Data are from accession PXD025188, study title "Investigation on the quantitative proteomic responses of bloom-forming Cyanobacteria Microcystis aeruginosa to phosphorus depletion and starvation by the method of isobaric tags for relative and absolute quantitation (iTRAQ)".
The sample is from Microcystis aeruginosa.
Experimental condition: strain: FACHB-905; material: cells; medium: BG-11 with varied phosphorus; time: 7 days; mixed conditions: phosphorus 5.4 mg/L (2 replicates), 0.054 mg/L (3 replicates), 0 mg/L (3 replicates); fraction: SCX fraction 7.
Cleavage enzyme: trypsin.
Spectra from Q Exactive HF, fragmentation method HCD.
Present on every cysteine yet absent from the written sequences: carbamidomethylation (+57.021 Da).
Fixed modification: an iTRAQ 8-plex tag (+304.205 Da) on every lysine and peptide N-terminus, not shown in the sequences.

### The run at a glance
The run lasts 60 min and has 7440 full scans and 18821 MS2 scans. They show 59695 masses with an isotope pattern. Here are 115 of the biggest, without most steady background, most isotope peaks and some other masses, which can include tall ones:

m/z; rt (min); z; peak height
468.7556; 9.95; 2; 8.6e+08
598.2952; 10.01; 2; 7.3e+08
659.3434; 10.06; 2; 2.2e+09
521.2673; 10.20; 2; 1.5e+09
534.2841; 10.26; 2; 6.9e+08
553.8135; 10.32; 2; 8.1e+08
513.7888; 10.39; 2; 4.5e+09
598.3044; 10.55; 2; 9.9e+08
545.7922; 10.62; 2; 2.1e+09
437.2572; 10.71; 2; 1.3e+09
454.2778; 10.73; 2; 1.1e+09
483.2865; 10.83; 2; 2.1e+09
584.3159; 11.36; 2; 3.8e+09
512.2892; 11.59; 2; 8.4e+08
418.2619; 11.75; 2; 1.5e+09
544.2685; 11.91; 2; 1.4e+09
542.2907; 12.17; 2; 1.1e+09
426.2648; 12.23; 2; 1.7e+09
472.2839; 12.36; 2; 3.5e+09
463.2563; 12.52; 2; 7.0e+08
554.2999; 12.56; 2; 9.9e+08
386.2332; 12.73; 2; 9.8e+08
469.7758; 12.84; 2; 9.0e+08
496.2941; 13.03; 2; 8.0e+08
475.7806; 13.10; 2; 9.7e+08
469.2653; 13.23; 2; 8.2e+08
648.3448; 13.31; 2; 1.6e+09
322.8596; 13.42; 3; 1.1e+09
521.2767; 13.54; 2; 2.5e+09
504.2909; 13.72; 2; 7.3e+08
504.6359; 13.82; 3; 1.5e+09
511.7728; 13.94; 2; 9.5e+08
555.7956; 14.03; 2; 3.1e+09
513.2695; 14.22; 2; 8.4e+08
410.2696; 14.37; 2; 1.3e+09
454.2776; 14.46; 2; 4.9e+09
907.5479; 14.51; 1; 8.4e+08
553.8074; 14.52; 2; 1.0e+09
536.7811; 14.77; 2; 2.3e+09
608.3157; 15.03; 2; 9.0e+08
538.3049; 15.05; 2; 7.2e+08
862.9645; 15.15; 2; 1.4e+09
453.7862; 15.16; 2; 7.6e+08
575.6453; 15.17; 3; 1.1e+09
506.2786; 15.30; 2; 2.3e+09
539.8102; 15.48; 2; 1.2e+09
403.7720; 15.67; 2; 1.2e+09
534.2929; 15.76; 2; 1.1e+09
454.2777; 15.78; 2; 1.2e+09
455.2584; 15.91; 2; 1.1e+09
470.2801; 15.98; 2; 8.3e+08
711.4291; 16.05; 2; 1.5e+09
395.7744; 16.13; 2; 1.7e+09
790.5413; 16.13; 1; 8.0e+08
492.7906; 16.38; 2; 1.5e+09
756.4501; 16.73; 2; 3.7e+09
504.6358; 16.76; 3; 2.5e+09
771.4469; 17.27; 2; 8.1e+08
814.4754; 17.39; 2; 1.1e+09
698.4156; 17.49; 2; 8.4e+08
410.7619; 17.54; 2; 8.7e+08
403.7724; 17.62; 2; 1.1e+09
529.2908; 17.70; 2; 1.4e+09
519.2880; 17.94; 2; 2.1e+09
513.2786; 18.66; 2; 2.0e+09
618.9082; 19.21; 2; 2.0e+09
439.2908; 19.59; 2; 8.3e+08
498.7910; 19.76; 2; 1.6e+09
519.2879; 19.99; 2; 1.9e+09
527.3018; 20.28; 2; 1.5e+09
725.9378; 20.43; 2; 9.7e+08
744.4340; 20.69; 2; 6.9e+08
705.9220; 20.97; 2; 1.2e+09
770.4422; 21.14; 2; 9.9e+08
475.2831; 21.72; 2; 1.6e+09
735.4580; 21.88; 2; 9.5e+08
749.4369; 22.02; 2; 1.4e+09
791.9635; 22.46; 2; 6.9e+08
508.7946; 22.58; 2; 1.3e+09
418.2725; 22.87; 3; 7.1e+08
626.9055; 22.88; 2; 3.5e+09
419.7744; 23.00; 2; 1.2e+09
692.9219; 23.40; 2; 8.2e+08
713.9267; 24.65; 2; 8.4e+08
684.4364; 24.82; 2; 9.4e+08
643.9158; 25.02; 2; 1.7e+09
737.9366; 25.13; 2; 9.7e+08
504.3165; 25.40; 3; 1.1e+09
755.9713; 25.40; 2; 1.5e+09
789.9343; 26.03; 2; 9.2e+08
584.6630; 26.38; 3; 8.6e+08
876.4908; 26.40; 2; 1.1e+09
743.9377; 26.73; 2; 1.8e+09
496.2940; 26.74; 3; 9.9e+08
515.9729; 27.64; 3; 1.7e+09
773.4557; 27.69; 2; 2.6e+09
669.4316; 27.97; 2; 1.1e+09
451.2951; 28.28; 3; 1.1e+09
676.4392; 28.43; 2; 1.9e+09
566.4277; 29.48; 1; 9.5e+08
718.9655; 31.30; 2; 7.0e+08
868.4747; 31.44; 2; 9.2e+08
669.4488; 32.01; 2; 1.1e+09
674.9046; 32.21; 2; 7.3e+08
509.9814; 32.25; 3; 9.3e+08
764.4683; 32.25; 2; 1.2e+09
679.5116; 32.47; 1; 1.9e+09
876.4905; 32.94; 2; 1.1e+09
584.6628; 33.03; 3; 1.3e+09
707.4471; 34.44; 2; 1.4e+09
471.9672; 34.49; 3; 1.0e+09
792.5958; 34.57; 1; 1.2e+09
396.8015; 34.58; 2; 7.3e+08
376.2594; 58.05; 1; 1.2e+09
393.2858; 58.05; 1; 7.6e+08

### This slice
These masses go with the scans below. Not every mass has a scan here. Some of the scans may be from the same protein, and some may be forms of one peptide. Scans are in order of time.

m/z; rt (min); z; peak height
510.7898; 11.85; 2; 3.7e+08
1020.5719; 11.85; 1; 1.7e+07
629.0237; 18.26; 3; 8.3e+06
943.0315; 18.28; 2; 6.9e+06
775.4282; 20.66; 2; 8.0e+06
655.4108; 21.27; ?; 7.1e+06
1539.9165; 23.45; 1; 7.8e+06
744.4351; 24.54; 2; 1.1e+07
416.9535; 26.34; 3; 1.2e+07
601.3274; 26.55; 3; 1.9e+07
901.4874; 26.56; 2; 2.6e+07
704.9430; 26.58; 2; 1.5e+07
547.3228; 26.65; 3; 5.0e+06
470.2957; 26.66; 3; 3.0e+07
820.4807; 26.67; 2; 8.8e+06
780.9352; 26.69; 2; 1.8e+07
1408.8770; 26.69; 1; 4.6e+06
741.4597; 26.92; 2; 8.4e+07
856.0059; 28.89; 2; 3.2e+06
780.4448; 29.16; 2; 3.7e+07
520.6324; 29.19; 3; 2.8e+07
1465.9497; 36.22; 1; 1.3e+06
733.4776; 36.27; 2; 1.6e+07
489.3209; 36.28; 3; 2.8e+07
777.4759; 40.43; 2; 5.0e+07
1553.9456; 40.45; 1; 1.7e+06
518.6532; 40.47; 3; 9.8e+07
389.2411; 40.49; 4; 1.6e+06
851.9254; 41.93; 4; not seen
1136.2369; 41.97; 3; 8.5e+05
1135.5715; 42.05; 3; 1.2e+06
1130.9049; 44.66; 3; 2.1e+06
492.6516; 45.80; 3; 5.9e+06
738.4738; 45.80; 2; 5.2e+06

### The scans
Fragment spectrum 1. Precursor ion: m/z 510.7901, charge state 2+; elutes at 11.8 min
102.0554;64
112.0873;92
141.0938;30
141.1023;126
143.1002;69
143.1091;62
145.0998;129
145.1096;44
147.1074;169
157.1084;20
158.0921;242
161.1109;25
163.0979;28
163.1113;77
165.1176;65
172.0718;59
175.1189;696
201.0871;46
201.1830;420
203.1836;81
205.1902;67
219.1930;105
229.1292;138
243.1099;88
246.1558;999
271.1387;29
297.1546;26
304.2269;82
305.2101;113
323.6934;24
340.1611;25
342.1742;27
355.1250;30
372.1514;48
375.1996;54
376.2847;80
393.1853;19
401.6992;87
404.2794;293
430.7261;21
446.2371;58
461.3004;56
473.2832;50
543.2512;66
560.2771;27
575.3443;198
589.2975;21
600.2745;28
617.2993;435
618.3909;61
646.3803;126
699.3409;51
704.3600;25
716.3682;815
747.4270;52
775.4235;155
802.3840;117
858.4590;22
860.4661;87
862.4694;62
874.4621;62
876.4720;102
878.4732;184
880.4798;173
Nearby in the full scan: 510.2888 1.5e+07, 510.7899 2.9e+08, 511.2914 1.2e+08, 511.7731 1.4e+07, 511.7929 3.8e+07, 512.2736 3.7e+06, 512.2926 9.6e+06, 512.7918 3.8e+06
Candidates: {"VGNAEAR": "firm, 99%"}
Protein: Large ribosomal subunit protein uL2 (rplB, B0JI00)
Fragment annotation: y2 = 246.1558 | y1 = 175.1189 | y6 = 617.2993 | b1 = 404.2794 | y1-NH3 = 158.0921 | b3 = 575.3443 | b5 = 775.4235 | y2-NH3 = 229.1292 | b4 = 646.3803 | cleaved tag = 305.2101 | R-NH3 immonium = 112.0873 | int. GNA = 243.1099 | a1 = 376.2847 | y5-NH3 = 543.2512 | E immonium = 102.0554 | a4 = 618.3909 | int. GN = 172.0718 | y4 = 446.2371 | b2 = 461.3004 | y3 = 375.1996 | a5 = 747.4270 | int. GNAE = 372.1514 | int. AE = 201.0871 | y6-NH3 = 600.2745 | y5 = 560.2771 | y1-H2O = 157.1084

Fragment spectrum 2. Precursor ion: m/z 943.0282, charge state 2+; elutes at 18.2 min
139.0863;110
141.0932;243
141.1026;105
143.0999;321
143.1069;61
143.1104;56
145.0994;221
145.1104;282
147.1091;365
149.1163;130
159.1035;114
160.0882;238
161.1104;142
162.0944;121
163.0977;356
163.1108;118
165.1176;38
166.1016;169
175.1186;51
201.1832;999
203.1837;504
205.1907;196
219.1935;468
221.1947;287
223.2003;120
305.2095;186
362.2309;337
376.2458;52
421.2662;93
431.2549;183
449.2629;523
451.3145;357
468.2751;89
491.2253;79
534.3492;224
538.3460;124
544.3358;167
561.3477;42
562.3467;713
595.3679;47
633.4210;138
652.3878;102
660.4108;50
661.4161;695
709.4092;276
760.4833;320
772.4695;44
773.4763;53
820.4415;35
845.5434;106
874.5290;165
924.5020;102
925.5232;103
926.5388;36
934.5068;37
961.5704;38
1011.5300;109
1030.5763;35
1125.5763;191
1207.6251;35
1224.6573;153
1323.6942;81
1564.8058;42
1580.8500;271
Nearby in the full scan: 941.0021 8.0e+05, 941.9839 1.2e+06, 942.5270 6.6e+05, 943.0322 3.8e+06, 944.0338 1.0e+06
Candidates: {"GSLVVNSSQGGGSK": "firm, 99%"}
Protein: Circularly permuted ATP-grasp type 2 domain-containing protein (MAE_33590, B0JM96)
Fragment annotation: b3 = 562.3467 | b4 = 661.4161 | b2 = 449.2629 | y1 = 451.3145 | b1 = 362.2309 | b5 = 760.4833 | y5 = 709.4092 | a3 = 534.3492 | y9 = 1125.5763 | cleaved tag = 305.2095 | b2-H2O = 431.2549 | b3-H2O = 544.3358 | b6 = 874.5290 | a4 = 633.4210 | y2 = 538.3460 | y8 = 1011.5300 | y7 = 924.5020 | y4 = 652.3878 | a2 = 421.2662 | y11 = 1323.6942 | y3 = 595.3679 | precursor-NH3²⁺ = 934.5068 | y10-NH3 = 1207.6251 | b8-H2O = 1030.5763 | y6-NH3 = 820.4415

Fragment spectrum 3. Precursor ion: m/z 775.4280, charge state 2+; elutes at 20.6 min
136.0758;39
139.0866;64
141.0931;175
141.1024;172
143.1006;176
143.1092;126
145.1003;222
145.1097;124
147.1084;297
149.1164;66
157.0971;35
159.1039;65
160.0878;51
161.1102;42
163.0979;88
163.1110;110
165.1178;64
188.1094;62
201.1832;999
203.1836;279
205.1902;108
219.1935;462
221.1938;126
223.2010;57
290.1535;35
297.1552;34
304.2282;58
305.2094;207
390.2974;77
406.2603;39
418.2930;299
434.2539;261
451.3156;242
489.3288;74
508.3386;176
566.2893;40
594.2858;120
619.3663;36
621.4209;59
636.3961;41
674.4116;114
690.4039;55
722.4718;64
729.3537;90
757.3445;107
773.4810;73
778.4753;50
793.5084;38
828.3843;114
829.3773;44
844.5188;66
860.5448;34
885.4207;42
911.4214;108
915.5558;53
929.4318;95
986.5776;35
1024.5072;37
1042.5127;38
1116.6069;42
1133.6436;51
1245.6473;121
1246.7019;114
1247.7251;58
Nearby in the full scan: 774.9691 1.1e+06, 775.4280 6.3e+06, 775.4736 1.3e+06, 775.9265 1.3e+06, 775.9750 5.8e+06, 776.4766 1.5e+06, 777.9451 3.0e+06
Candidates: {"ECYATIGK": "firm, 99%"}
Protein: Large ribosomal subunit protein uL2 (rplB, B0JI00)
Fragment annotation: b1 = 434.2539 | y1 = 451.3156 | cleaved tag = 305.2094 | y2 = 508.3386 | b2 = 594.2858 | b4 = 828.3843 | b5-H2O = 911.4214 | b3 = 757.3445 | b5 = 929.4318 | a3 = 729.3537 | y4 = 722.4718 | y3 = 621.4209 | y7 = 1116.6069 | a2 = 566.2893 | a1 = 406.2603 | Y immonium = 136.0758 | y5 = 793.5084 | b6 = 1042.5127 | b6-H2O = 1024.5072

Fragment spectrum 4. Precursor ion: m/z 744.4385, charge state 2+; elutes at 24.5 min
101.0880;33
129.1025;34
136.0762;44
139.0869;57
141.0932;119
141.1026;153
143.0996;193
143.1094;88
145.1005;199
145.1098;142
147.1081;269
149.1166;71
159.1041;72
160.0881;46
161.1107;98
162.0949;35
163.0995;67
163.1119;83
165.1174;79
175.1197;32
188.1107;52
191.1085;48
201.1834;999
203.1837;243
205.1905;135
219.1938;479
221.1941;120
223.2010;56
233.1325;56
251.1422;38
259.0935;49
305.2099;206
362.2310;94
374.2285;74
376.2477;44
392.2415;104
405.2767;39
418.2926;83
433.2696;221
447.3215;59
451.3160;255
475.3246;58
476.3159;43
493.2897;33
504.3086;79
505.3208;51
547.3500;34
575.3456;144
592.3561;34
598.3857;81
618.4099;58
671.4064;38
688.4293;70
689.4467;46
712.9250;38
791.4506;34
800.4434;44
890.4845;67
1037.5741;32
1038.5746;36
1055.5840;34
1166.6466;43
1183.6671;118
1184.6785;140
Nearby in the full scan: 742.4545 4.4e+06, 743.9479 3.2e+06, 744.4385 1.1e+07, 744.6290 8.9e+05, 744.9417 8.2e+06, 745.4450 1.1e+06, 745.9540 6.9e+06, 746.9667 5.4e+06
Candidates: {"QAAISDFK": "firm, 99%"}
Protein: Large ribosomal subunit protein uL2 (rplB, B0JI00)
Fragment annotation: y1 = 451.3160 | b1 = 433.2696 | cleaved tag = 305.2099 | b3 = 575.3456 | y2 = 598.3857 | b2 = 504.3086 | b4 = 688.4293 | b6 = 890.4845 | y4 = 800.4434 | a2 = 476.3159 | a1 = 405.2767 | b4-NH3 = 671.4064 | y7-NH3 = 1038.5746 | a3 = 547.3500

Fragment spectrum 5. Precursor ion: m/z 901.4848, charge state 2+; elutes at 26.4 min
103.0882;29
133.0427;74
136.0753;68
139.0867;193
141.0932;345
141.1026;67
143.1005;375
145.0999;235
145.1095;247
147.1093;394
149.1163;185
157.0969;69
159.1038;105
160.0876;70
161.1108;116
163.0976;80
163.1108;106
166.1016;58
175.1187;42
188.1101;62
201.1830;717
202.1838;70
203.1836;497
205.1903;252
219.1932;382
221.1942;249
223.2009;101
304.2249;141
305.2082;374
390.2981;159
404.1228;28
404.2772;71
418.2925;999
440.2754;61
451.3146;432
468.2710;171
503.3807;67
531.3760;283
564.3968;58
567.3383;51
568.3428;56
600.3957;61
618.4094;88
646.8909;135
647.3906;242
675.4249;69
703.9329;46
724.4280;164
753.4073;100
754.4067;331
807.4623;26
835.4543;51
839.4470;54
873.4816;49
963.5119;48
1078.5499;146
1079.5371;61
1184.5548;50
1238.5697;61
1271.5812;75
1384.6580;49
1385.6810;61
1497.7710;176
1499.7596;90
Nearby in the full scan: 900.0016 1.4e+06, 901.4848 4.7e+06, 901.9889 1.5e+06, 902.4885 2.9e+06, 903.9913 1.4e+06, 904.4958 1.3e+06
Candidates: {"LLSGCQDCLK": "firm, 99%"}
Protein: 6,7-dimethyl-8-ribityllumazine synthase (ribH, B0JLM0)
Fragment annotation: b1 = 418.2925 | y1 = 451.3146 | cleaved tag = 305.2082 | b2 = 531.3760 | y3 = 724.4280 | a1 = 390.2981 | b7 = 1078.5499 | b3 = 618.4094 | y8 = 1271.5812 | C(cam) immonium = 133.0427 | b4 = 675.4249 | a2 = 503.3807 | b3-H2O = 600.3957 | b8 = 1238.5697 | y2 = 564.3968 | y4 = 839.4470 | b5 = 835.4543 | y7 = 1184.5548 | y9 = 1384.6580 | b6 = 963.5119 | int. CQD = 404.1228 | a5 = 807.4623

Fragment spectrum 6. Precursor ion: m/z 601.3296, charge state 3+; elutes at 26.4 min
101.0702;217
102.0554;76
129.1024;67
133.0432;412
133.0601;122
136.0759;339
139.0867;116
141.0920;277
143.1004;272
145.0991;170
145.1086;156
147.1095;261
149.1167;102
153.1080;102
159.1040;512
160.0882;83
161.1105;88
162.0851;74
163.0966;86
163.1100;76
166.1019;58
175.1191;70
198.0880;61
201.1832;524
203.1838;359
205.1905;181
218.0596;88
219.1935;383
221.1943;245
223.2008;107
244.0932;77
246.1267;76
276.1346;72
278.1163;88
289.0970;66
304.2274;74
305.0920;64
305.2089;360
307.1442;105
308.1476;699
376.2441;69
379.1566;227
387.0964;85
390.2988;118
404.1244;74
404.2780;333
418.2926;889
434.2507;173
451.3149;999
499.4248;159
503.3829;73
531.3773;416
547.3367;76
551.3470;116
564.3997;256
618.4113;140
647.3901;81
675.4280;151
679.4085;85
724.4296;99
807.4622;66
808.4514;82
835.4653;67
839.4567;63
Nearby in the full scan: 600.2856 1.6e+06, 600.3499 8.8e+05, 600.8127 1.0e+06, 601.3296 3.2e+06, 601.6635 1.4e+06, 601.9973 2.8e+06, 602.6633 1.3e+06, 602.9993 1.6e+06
Same neutral mass as scan 5, at another charge and at about the same time. Shared peaks include that scan's b2, b3, b4, b5, y1, y2, y3 and y4.
Candidates: {"LLSGCQDCLK": "firm, 99%"}
Protein: 6,7-dimethyl-8-ribityllumazine synthase (ribH, B0JLM0)
Fragment annotation: y1 = 451.3149 | b1 = 418.2926 | b2 = 531.3773 | C(cam) immonium = 133.0432 | cleaved tag = 305.2089 | y2 = 564.3997 | Q immonium = 101.0702 | b4 = 675.4280 | b3 = 618.4113 | a1 = 390.2988 | y3 = 724.4296 | int. CQD = 404.1244 | a2 = 503.3829 | b5 = 835.4653 | a5 = 807.4622 | int. SGC = 305.0920 | y4 = 839.4567

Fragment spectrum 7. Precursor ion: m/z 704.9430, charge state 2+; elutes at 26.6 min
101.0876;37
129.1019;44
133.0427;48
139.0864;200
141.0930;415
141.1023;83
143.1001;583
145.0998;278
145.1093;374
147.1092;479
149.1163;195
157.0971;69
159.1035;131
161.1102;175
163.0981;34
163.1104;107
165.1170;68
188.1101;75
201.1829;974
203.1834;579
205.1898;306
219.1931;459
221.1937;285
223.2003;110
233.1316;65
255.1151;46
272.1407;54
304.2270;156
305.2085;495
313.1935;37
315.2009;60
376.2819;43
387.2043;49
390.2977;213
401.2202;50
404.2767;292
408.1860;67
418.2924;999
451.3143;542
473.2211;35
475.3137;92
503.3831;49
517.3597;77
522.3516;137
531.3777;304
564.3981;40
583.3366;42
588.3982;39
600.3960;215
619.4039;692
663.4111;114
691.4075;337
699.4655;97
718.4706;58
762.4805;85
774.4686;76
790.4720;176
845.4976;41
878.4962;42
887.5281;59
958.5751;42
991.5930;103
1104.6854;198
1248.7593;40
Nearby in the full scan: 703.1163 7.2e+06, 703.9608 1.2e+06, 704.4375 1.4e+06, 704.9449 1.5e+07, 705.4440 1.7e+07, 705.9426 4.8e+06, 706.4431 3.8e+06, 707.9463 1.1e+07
Candidates: {"ILCVPAK": "firm, 99%"}
Protein: Inorganic pyrophosphatase (ppa, B0JUS6)
Fragment annotation: b1 = 418.2924 | y3 = 619.4039 | y1 = 451.3143 | cleaved tag = 305.2085 | b3 = 691.4075 | b2 = 531.3777 | a1 = 390.2977 | b4 = 790.4720 | y2 = 522.3516 | a3 = 663.4111 | y6 = 991.5930 | a4 = 762.4805 | b5 = 887.5281 | y4 = 718.4706 | a2 = 503.3831 | C(cam) immonium = 133.0427 | y5 = 878.4962

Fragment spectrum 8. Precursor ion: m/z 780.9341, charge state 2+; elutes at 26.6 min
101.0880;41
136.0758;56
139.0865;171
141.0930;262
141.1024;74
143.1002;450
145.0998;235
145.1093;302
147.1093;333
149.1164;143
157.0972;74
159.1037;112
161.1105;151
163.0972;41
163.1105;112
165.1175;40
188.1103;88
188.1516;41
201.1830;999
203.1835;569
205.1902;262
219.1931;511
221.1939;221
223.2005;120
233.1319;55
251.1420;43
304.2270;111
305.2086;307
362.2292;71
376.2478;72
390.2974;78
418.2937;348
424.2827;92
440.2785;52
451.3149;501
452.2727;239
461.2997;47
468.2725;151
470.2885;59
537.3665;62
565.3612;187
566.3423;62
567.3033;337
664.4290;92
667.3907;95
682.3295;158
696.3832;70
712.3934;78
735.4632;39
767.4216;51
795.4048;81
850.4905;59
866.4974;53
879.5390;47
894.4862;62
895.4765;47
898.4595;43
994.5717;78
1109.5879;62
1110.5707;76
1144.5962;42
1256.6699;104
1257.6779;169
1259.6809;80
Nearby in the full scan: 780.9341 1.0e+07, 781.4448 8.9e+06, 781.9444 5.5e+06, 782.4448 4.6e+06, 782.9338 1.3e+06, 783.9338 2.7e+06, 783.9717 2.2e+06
Candidates: {"FN(deam)DLVTDK": "firm, 99%"}
Protein: 6,7-dimethyl-8-ribityllumazine synthase (ribH, B0JLM0)
Fragment annotation: y1 = 451.3149 | b2 = 567.3033 | cleaved tag = 305.2086 | b1 = 452.2727 | b3 = 682.3295 | y3 = 667.3907 | a1 = 424.2827 | b4 = 795.4048 | y6 = 994.5717 | b7 = 1110.5707 | b5 = 894.4862 | y7 = 1109.5879 | y2 = 566.3423 | y5²⁺ = 440.2785 | a4 = 767.4216 | y5 = 879.5390

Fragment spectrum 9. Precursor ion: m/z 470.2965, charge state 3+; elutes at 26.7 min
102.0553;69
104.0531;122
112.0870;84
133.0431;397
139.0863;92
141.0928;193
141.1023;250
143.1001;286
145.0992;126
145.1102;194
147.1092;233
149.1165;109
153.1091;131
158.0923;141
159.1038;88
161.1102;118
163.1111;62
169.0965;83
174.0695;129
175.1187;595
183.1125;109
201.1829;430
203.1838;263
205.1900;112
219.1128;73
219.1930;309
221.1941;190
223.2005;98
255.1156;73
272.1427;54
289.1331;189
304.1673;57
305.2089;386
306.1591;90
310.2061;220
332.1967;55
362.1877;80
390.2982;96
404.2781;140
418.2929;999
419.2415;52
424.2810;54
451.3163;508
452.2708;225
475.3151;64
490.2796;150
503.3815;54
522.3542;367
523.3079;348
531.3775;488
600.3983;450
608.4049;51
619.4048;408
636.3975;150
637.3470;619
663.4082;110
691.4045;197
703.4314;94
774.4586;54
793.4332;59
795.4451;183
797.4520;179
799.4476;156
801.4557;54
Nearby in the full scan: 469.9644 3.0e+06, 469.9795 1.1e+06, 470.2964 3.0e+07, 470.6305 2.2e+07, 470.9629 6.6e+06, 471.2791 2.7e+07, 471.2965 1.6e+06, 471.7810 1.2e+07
Same neutral mass as scan 7, in a different charge state and at about the same time. Shared peaks include that scan's b1, b2, b3, y1, y2 and y3.
Candidates: {"ILCVPAK": "good, 95%"}
Protein: Inorganic pyrophosphatase (ppa, B0JUS6)
Fragment annotation: b1 = 418.2929 | y1 = 451.3163 | b2 = 531.3775 | y3 = 619.4048 | C(cam) immonium = 133.0431 | cleaved tag = 305.2089 | y2 = 522.3542 | y3²⁺ = 310.2061 | b3 = 691.4045 | a3 = 663.4082 | a1 = 390.2982 | a2 = 503.3815

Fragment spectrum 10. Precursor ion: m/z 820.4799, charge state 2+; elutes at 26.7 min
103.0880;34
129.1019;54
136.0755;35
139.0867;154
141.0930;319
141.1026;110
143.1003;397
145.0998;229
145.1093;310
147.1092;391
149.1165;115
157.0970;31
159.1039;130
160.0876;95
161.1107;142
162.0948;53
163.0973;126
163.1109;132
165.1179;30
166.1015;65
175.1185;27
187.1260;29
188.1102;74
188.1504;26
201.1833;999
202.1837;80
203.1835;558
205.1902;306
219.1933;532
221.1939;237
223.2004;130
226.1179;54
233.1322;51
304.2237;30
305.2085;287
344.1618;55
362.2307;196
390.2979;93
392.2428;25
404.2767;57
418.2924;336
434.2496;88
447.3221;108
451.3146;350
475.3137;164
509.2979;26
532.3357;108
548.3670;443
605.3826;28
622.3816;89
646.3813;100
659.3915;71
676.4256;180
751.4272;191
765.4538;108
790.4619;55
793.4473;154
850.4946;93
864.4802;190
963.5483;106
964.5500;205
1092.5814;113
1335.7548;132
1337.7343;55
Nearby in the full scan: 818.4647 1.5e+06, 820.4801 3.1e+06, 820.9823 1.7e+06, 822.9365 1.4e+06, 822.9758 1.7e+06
Candidates: {"LNNFAVEPK": "good, 95%"}
Protein: CAB/ELIP/HLIP superfamily protein (MAE_59430, B0JJ57)
Fragment annotation: y2 = 548.3670 | y1 = 451.3146 | b1 = 418.2924 | cleaved tag = 305.2085 | b5 = 864.4802 | b4 = 793.4473 | b7 = 1092.5814 | a4 = 765.4538 | b2 = 532.3357 | b6 = 963.5483 | b3 = 646.3813 | a1 = 390.2979 | y3-H2O = 659.3915

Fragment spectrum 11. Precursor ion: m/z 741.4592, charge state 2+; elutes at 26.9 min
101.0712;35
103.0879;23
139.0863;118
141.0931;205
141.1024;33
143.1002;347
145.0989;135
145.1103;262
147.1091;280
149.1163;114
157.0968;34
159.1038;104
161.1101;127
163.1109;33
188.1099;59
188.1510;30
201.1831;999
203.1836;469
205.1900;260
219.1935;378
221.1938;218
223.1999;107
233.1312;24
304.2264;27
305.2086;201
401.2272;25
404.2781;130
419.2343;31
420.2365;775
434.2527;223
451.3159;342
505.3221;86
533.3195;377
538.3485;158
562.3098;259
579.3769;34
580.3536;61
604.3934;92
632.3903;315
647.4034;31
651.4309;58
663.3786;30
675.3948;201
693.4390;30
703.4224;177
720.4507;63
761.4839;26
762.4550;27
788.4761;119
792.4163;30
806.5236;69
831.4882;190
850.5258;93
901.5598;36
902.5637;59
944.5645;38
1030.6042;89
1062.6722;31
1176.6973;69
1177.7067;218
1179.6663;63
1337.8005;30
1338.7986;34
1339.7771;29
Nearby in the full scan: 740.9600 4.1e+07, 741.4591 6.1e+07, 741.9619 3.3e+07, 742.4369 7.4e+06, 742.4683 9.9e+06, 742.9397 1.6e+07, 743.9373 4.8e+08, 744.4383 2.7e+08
Candidates: {"DLVAQLSK": "firm, 99%"}
Protein: Septum site-determining protein MinD (minD, B0JPY3)
Fragment annotation: b1 = 420.2365 | b2 = 533.3195 | y1 = 451.3159 | b3 = 632.3903 | cleaved tag = 305.2086 | b5 = 831.4882 | b4 = 703.4224 | y2 = 538.3485 | y5 = 850.5258 | a3 = 604.3934 | a2 = 505.3221 | y3 = 651.4309 | b6 = 944.5645 | Q immonium = 101.0712 | y7 = 1062.6722 | y4-NH3 = 762.4550 | y4-H2O = 761.4839

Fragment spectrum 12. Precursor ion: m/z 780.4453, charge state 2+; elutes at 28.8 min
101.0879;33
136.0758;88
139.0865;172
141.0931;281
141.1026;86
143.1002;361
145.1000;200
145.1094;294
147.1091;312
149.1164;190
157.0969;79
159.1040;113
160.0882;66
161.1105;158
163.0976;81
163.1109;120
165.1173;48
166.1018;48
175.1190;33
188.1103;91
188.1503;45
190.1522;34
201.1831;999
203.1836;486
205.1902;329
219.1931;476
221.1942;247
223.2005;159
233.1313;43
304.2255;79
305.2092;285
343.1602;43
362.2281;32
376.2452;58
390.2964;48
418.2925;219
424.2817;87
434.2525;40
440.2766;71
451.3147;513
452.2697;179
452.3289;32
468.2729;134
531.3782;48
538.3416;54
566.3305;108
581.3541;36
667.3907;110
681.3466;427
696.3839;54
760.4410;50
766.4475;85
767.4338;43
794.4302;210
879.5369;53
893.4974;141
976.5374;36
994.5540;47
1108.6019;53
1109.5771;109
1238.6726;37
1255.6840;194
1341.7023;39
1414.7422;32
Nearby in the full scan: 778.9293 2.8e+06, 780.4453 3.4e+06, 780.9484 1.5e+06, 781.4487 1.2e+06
Compared with scan 8, this peptide measures about 0.98 Da lighter. Recurring here: scan 8's b1, y1, y3, y5 and y5²⁺. Moved by the same mass: scan 8's b2 to 566.3305, b3 to 681.3466, b4 to 794.4302, b5 to 893.4974, b7 to 1109.5771.
Candidates: {"FNDLVTDK": "firm, 99%"}
Protein: 6,7-dimethyl-8-ribityllumazine synthase (ribH, B0JLM0)
Fragment annotation: y1 = 451.3147 | b3 = 681.3466 | cleaved tag = 305.2092 | b4 = 794.4302 | b1 = 452.2697 | b5 = 893.4974 | y3 = 667.3907 | b7 = 1109.5771 | b2 = 566.3305 | a1 = 424.2817 | y4 = 766.4475 | y5²⁺ = 440.2766 | y7 = 1108.6019 | y5 = 879.5369 | b6 = 994.5540 | int. NDL = 343.1602 | b6-H2O = 976.5374

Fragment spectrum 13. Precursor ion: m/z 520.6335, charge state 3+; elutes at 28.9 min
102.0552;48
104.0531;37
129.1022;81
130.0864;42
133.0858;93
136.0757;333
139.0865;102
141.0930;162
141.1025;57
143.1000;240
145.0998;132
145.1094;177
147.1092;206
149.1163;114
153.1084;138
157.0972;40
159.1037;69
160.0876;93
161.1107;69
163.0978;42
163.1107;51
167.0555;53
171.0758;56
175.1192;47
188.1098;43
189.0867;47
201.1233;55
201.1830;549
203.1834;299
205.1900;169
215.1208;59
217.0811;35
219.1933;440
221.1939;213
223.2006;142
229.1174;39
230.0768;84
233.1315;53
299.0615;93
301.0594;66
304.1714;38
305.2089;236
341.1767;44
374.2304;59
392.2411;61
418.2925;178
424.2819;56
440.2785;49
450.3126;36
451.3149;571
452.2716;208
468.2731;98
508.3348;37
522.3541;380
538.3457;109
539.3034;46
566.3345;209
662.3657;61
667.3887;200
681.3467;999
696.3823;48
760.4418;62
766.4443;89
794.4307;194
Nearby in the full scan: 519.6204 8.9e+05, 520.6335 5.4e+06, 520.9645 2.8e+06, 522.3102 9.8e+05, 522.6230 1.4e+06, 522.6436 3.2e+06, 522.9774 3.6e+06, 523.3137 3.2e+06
The same neutral mass as scan 12, in a different charge state and at about the same time. Recurring here: scan 12's b3, b4, y1, y3 and y5²⁺.
Candidates: {"FNDLVTDK": "firm, 98%"}
Protein: 6,7-dimethyl-8-ribityllumazine synthase (ribH, B0JLM0)
Fragment annotation: b3 = 681.3467 | y1 = 451.3149 | cleaved tag = 305.2089 | y3 = 667.3887 | b4 = 794.4307 | a1 = 424.2819 | y5²⁺ = 440.2785

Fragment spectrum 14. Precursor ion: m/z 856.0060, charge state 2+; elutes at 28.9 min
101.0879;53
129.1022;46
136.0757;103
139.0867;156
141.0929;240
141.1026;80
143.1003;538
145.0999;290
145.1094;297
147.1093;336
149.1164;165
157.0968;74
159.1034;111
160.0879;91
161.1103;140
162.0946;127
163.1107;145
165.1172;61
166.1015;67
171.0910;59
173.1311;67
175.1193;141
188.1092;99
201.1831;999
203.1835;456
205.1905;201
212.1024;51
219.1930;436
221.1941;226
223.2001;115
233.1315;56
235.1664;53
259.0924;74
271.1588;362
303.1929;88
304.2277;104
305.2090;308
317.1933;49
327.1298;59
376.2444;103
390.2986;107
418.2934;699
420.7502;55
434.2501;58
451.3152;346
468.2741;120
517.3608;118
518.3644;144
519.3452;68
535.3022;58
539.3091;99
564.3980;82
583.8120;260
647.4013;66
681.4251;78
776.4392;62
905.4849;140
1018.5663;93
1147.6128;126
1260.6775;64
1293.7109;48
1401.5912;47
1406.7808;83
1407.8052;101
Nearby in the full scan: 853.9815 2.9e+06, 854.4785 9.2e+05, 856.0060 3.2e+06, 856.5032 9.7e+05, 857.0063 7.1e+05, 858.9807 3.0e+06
Candidates: {"ITQEELELK": "firm, 99%"}
Protein: ABC-transporter ATP-binding protein (mcnF, B0JJX4)
Fragment annotation: b1 = 418.2934 | y1 = 451.3152 | cleaved tag = 305.2090 | b5 = 905.4849 | b7 = 1147.6128 | a1 = 390.2986 | b6 = 1018.5663 | y2 = 564.3980 | b2 = 519.3452 | b3 = 647.4013 | b8 = 1260.6775 | b4 = 776.4392 | y8 = 1293.7109

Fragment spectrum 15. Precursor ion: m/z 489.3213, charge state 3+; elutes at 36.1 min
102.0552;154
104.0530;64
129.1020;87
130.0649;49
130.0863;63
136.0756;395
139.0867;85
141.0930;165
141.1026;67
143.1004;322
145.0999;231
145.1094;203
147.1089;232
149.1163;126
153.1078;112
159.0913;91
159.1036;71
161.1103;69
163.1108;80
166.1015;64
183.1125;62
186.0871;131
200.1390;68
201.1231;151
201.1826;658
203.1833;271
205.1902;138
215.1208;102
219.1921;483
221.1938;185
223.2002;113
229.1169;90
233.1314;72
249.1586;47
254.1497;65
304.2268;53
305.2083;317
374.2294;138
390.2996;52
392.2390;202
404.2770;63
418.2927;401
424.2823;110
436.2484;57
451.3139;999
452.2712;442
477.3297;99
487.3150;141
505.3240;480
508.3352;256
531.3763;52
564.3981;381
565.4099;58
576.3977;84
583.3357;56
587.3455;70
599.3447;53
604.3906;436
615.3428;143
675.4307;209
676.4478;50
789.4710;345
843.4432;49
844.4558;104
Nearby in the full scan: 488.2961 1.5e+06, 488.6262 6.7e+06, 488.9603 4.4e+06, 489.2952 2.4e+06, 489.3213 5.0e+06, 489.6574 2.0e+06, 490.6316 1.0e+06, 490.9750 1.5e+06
Candidates: {"SLVANLLK": "firm, 99%"}
Protein: Poly(3-hydroxyalkanoate) polymerase subunit PhaC (phaC, B0JWT8)
Fragment annotation: y1 = 451.3139 | b2 = 505.3240 | b3 = 604.3906 | y2 = 564.3981 | b5 = 789.4710 | cleaved tag = 305.2083 | b4 = 675.4307 | b1 = 392.2390 | b2-H2O = 487.3150 | a2 = 477.3297 | a3 = 576.3977

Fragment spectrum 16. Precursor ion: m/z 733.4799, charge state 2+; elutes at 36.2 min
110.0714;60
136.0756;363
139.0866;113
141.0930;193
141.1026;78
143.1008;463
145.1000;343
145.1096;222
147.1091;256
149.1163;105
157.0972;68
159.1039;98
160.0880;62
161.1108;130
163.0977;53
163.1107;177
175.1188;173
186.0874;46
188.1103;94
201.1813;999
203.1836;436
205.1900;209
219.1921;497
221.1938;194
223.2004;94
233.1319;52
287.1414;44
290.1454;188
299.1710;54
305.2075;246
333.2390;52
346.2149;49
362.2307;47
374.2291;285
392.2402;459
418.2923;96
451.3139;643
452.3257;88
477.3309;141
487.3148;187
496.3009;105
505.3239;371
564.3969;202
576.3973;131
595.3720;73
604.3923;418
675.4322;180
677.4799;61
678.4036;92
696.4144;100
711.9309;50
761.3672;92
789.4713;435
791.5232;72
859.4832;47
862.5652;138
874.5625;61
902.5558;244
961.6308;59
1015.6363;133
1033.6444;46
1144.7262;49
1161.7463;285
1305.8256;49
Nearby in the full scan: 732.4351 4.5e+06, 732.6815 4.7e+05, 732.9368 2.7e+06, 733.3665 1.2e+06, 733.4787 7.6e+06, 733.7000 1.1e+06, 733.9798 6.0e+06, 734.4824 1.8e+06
The same neutral mass as scan 15, in a different charge state and at about the same time. Shared peaks include scan 15's b1, b2, b3, b4, b5, y1 and y2.
Candidates: {"SLVANLLK": "firm, 99%"}
Protein: Poly(3-hydroxyalkanoate) polymerase subunit PhaC (phaC, B0JWT8)
Fragment annotation: y1 = 451.3139 | b1 = 392.2402 | b5 = 789.4713 | b3 = 604.3923 | b2 = 505.3239 | cleaved tag = 305.2075 | b6 = 902.5558 | y2 = 564.3969 | b2-H2O = 487.3148 | b4 = 675.4322 | a2 = 477.3309 | y5 = 862.5652 | b7 = 1015.6363 | a3 = 576.3973 | y4 = 791.5232 | y3 = 677.4799 | a6 = 874.5625 | y6 = 961.6308 | int. ANL = 299.1710

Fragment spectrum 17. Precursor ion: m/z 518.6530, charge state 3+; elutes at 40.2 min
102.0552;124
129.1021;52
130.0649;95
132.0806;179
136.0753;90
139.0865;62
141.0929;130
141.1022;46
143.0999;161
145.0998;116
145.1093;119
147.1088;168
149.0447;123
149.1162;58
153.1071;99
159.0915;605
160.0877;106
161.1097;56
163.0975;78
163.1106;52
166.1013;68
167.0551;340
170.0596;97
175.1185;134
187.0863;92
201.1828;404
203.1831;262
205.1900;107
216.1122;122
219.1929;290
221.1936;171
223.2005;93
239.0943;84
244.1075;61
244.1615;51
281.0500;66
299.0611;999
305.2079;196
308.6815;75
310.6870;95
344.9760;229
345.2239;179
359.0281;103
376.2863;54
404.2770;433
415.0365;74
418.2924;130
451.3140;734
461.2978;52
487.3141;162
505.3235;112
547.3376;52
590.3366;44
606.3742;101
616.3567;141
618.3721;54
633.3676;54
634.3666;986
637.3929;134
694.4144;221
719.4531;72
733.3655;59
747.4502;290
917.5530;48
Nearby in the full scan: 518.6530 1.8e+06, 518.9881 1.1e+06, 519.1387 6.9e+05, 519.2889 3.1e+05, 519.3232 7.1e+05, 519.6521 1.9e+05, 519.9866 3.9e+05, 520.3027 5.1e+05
Candidates: {"VTEILGWK": "firm, 99%"}
Protein: Inorganic pyrophosphatase (ppa, B0JUS6)
Fragment annotation: b3 = 634.3666 | y1 = 451.3140 | W immonium = 159.0915 | b1 = 404.2770 | b4 = 747.4502 | y3 = 694.4144 | cleaved tag = 305.2079 | b2-H2O = 487.3141 | b3-H2O = 616.3567 | y2 = 637.3929 | E immonium = 102.0552 | b2 = 505.3235 | a3 = 606.3742 | y2-NH3²⁺ = 310.6870 | a4 = 719.4531 | a1 = 376.2863 | b6 = 917.5530

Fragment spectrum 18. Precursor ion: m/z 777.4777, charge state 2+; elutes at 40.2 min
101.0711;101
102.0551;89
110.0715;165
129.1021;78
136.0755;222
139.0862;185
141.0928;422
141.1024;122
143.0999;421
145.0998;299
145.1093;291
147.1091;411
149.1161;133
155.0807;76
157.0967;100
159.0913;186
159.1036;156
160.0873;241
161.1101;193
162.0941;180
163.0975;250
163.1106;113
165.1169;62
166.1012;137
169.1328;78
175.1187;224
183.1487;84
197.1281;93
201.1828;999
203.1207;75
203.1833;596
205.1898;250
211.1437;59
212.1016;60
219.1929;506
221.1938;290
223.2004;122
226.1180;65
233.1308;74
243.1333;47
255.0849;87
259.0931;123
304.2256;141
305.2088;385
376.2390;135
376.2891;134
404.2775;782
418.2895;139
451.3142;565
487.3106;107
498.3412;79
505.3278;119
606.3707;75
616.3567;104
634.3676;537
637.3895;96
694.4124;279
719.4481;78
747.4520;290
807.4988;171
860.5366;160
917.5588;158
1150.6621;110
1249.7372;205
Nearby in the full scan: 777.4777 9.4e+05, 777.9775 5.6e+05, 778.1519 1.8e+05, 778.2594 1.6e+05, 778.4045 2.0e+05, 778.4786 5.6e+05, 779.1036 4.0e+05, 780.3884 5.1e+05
Same neutral mass as scan 17, at another charge and at about the same time. The peaks in common include that scan's b1, b2, b3, b4, b6, y1, y2 and y3.
Candidates: {"VTEILGWK": "firm, 99%"}
Protein: Inorganic pyrophosphatase (ppa, B0JUS6)
Fragment annotation: b1 = 404.2775 | y1 = 451.3142 | b3 = 634.3676 | cleaved tag = 305.2088 | b4 = 747.4520 | y3 = 694.4124 | W immonium = 159.0913 | y4 = 807.4988 | b5 = 860.5366 | b6 = 917.5588 | a1 = 376.2891 | b2 = 505.3278 | y7 = 1150.6621 | b2-H2O = 487.3106 | b3-H2O = 616.3567 | y2 = 637.3895 | E immonium = 102.0551 | a3 = 606.3707

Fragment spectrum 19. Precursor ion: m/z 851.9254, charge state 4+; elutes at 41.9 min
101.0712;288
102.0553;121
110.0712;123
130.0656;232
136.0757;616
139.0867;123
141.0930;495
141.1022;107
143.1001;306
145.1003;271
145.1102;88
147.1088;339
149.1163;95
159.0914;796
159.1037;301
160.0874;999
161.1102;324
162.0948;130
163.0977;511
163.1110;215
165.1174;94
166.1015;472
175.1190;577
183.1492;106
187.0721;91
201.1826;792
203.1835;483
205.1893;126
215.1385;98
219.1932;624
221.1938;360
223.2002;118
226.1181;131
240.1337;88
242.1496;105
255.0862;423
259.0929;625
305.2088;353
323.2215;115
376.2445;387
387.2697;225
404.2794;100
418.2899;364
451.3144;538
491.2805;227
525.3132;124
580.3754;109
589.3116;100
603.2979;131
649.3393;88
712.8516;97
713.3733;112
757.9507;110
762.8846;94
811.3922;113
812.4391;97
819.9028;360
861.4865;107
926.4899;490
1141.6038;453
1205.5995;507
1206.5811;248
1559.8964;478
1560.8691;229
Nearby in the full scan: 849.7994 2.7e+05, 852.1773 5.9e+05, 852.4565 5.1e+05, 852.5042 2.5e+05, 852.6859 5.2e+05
Candidates: {"HGVDVNPDGTQVDYIWVPGSFEVPM(ox)VAR": "tentative, 60%"}
Protein: 6,7-dimethyl-8-ribityllumazine synthase (ribH, B0JLM0), if the peptide is right
Fragment annotation: W immonium = 159.0914 | Y immonium = 136.0757 | y1 = 175.1190 | y11 = 1205.5995 | b6 = 926.4899 | y11-CH4SO = 1141.6038 | b13²⁺ = 819.9028 | Q immonium = 101.0712 | y11²⁺ = 603.2979 | y5-CH4SO = 525.3132 | H immonium = 110.0712 | E immonium = 102.0553 | b13-NH3²⁺ = 811.3922 | y5 = 589.3116 | b11²⁺ = 712.8516

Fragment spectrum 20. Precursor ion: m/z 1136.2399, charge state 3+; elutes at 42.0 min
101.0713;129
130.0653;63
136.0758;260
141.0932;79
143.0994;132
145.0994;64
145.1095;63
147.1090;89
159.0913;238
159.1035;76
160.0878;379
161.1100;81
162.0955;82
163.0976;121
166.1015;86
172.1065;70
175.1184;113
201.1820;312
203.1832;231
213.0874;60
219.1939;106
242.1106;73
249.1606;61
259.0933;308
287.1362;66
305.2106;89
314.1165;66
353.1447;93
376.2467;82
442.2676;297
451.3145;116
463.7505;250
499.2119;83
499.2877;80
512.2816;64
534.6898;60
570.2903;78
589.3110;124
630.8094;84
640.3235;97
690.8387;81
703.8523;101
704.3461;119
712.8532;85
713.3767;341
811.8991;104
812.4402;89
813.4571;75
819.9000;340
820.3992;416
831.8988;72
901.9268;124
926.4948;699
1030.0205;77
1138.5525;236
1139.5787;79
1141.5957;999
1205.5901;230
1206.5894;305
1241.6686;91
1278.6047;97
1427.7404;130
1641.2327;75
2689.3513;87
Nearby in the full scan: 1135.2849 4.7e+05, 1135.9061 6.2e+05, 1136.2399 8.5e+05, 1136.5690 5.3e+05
Candidates: {"HGVDVNPDGTQVDYIWVPGSFEVPM(ox)VAR isolated at M+2": "good, 90%"}
Protein: 6,7-dimethyl-8-ribityllumazine synthase (ribH, B0JLM0)
Fragment annotation: y11-CH4SO = 1141.5957 | b6 = 926.4948 | b13²⁺ M+1 = 820.3992 | b4 = 713.3767 | b13²⁺ = 819.9000 | y11 M+1 = 1206.5894 | b1 = 442.2676 | Y immonium = 136.0758 | b6²⁺ = 463.7505 | W immonium = 159.0913 | y11 = 1205.5901 | Q immonium = 101.0713 | y5 = 589.3110 | b11-NH3²⁺ = 704.3461 | y1 = 175.1184 | b11-H2O²⁺ = 703.8523 | cleaved tag = 305.2106 | b5 = 812.4402 | b11²⁺ = 712.8532 | int. PDGTQ = 499.2119 | b2 = 499.2877 | int. PGS = 242.1106 | b7²⁺ = 512.2816

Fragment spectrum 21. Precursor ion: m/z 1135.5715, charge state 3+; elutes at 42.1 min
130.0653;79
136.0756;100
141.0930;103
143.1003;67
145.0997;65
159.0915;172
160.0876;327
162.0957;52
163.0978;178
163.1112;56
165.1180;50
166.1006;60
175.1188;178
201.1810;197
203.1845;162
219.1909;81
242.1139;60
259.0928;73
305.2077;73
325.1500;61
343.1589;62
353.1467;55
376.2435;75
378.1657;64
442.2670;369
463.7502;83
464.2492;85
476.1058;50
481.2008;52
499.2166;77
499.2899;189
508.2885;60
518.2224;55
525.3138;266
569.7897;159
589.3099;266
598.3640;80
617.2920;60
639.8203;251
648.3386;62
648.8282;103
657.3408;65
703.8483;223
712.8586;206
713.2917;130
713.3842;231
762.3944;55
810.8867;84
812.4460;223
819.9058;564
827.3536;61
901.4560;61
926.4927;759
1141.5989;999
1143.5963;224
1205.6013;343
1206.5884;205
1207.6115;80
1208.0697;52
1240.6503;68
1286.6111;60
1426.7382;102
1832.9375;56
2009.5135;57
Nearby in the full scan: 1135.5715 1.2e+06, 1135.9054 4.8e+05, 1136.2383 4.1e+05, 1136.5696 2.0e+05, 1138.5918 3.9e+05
Candidates: {"HGVDVNPDGTQVDYIWVPGSFEVPM(ox)VAR": "good, 90%"}
Protein: 6,7-dimethyl-8-ribityllumazine synthase (ribH, B0JLM0)
Fragment annotation: y11-CH4SO = 1141.5989 | b6 = 926.4927 | b13²⁺ = 819.9058 | b1 = 442.2670 | y11 = 1205.6013 | y5-CH4SO = 525.3138 | y5 = 589.3099 | b10-H2O²⁺ = 639.8203 | b4 = 713.3842 | b11-H2O²⁺ = 703.8483 | b5 = 812.4460 | b11²⁺ = 712.8586 | b2 = 499.2899 | y1 = 175.1188 | W immonium = 159.0915 | b8²⁺ = 569.7897 | b10²⁺ = 648.8282 | y13-CH4SO = 1426.7382 | Y immonium = 136.0756 | b6²⁺ M+1 = 464.2492 | b13-H2O²⁺ = 810.8867 | b6²⁺ = 463.7502 | b3 = 598.3640 | int. VDY = 378.1657 | int. QVD = 343.1589 | int. PGS = 242.1139 | int. PGSFEV = 617.2920 | int. PGSFE = 518.2224 | b12²⁺ = 762.3944

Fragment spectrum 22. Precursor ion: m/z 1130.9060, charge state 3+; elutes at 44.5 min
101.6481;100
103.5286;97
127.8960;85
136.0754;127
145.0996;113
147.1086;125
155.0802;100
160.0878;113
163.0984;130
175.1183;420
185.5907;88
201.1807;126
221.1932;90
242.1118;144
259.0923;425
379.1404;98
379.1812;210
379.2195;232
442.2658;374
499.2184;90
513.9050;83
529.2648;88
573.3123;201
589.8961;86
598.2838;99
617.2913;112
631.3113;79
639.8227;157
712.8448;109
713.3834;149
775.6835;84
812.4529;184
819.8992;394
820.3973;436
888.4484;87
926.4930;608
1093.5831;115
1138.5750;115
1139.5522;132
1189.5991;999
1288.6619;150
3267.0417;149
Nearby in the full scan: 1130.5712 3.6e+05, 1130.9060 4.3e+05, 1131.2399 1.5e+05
Candidates: {"HGVDVNPDGTQVDYIWVPGSFEVPMVAR isolated at M+2": "good, 90%"}
Protein: 6,7-dimethyl-8-ribityllumazine synthase (ribH, B0JLM0)
Fragment annotation: y11 = 1189.5991 | b6 = 926.4930 | b13²⁺ M+1 = 820.3973 | y1 = 175.1183 | b13²⁺ = 819.8992 | b1 = 442.2658 | y5 = 573.3123 | b5 = 812.4529 | b10-H2O²⁺ = 639.8227 | y12 = 1288.6619 | b4 = 713.3834 | int. PGS = 242.1118 | Y immonium = 136.0754 | b8 = 1138.5750 | int. PGSFEV = 617.2913 | b11²⁺ = 712.8448 | int. PG = 155.0802

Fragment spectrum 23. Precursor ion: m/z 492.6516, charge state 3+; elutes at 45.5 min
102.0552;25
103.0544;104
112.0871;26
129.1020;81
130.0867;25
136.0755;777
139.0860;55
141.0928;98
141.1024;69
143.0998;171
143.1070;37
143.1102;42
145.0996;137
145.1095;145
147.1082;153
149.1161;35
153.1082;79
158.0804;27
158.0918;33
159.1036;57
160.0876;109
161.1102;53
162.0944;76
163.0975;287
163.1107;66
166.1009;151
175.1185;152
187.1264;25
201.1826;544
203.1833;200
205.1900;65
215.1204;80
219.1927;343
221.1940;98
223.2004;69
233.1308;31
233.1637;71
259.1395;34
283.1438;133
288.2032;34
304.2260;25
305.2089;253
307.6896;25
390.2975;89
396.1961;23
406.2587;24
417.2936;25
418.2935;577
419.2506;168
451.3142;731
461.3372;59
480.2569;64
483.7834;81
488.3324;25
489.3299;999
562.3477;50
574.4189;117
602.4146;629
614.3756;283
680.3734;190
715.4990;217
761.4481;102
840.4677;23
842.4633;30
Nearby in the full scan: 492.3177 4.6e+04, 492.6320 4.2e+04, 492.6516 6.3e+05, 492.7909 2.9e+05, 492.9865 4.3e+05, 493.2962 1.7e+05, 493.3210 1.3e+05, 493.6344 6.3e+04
Candidates: {"IALLFYK": "firm, 98%"}
Protein: Large ribosomal subunit protein uL2 (rplB, B0JI00)
Fragment annotation: b2 = 489.3299 | Y immonium = 136.0755 | y1 = 451.3142 | b3 = 602.4146 | b1 = 418.2935 | y2 = 614.3756 | cleaved tag = 305.2089 | b4 = 715.4990 | a3 = 574.4189 | y3 = 761.4481 | a1 = 390.2975 | a2 = 461.3372 | y2²⁺ = 307.6896

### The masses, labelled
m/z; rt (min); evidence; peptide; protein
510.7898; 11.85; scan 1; VGNAEAR; rplB
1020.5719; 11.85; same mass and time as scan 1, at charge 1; VGNAEAR; rplB
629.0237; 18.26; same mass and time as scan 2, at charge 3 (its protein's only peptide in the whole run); GSLVVNSSQGGGSK; Circularly permuted ATP-grasp type 2 domain-containing protein (B0JM96) (rests on one peptide)
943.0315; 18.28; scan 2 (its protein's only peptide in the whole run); GSLVVNSSQGGGSK; Circularly permuted ATP-grasp type 2 domain-containing protein (B0JM96) (rests on one peptide)
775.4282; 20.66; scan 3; ECYATIGK; rplB
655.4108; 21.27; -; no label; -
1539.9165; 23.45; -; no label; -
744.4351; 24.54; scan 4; QAAISDFK; rplB
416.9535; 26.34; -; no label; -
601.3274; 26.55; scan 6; LLSGCQDCLK; ribH
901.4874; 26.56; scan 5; LLSGCQDCLK; ribH
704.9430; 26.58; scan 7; ILCVPAK; ppa
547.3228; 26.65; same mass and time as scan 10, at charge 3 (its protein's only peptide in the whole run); LNNFAVEPK; CAB/ELIP/HLIP superfamily protein (B0JJ57) (rests on one peptide)
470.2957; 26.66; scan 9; ILCVPAK; ppa
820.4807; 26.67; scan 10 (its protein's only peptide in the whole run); LNNFAVEPK; CAB/ELIP/HLIP superfamily protein (B0JJ57) (rests on one peptide)
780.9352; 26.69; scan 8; FN(deam)DLVTDK; ribH
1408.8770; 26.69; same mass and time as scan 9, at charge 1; ILCVPAK; ppa
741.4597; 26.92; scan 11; DLVAQLSK; minD
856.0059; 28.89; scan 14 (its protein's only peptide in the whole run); ITQEELELK; mcnF (rests on one peptide)
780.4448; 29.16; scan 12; FNDLVTDK; ribH
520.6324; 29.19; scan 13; FNDLVTDK; ribH
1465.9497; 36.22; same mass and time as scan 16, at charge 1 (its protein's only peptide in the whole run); SLVANLLK; phaC (rests on one peptide)
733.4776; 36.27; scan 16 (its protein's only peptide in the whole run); SLVANLLK; phaC (rests on one peptide)
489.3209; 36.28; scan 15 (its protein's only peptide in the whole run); SLVANLLK; phaC (rests on one peptide)
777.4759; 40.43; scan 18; VTEILGWK; ppa
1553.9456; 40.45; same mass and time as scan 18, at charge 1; VTEILGWK; ppa
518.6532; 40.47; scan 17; VTEILGWK; ppa
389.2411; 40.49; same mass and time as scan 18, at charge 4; VTEILGWK; ppa
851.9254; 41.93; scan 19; HGVDVNPDGTQVDYIWVPGSFEVPM(ox)VAR (uncertain); ribH, if the peptide is right
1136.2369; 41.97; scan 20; HGVDVNPDGTQVDYIWVPGSFEVPM(ox)VAR isolated at M+2; ribH
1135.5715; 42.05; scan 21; HGVDVNPDGTQVDYIWVPGSFEVPM(ox)VAR; ribH
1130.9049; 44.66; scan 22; HGVDVNPDGTQVDYIWVPGSFEVPMVAR isolated at M+2; ribH
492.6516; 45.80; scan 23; IALLFYK; rplB
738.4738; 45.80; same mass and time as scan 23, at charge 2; IALLFYK; rplB

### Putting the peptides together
- Scans 1, 3, 4 and 23: 4 peptides of Large ribosomal subunit protein uL2 (rplB, B0JI00). These scans cover residues 15-22, 91-97 and 187-201 of its 277 residues.
- Scans 5, 6, 8, 12, 13, 20, 21 and 22: 3 peptides of 6,7-dimethyl-8-ribityllumazine synthase (ribH, B0JLM0). These scans cover residues 24-41 and 43-70 of its 181 residues. Scan 19 may belong here too.
- Scans 7, 9, 17 and 18: 2 peptides of Inorganic pyrophosphatase (ppa, B0JUS6). These scans cover residues 104-110 and 145-152 of its 169 residues.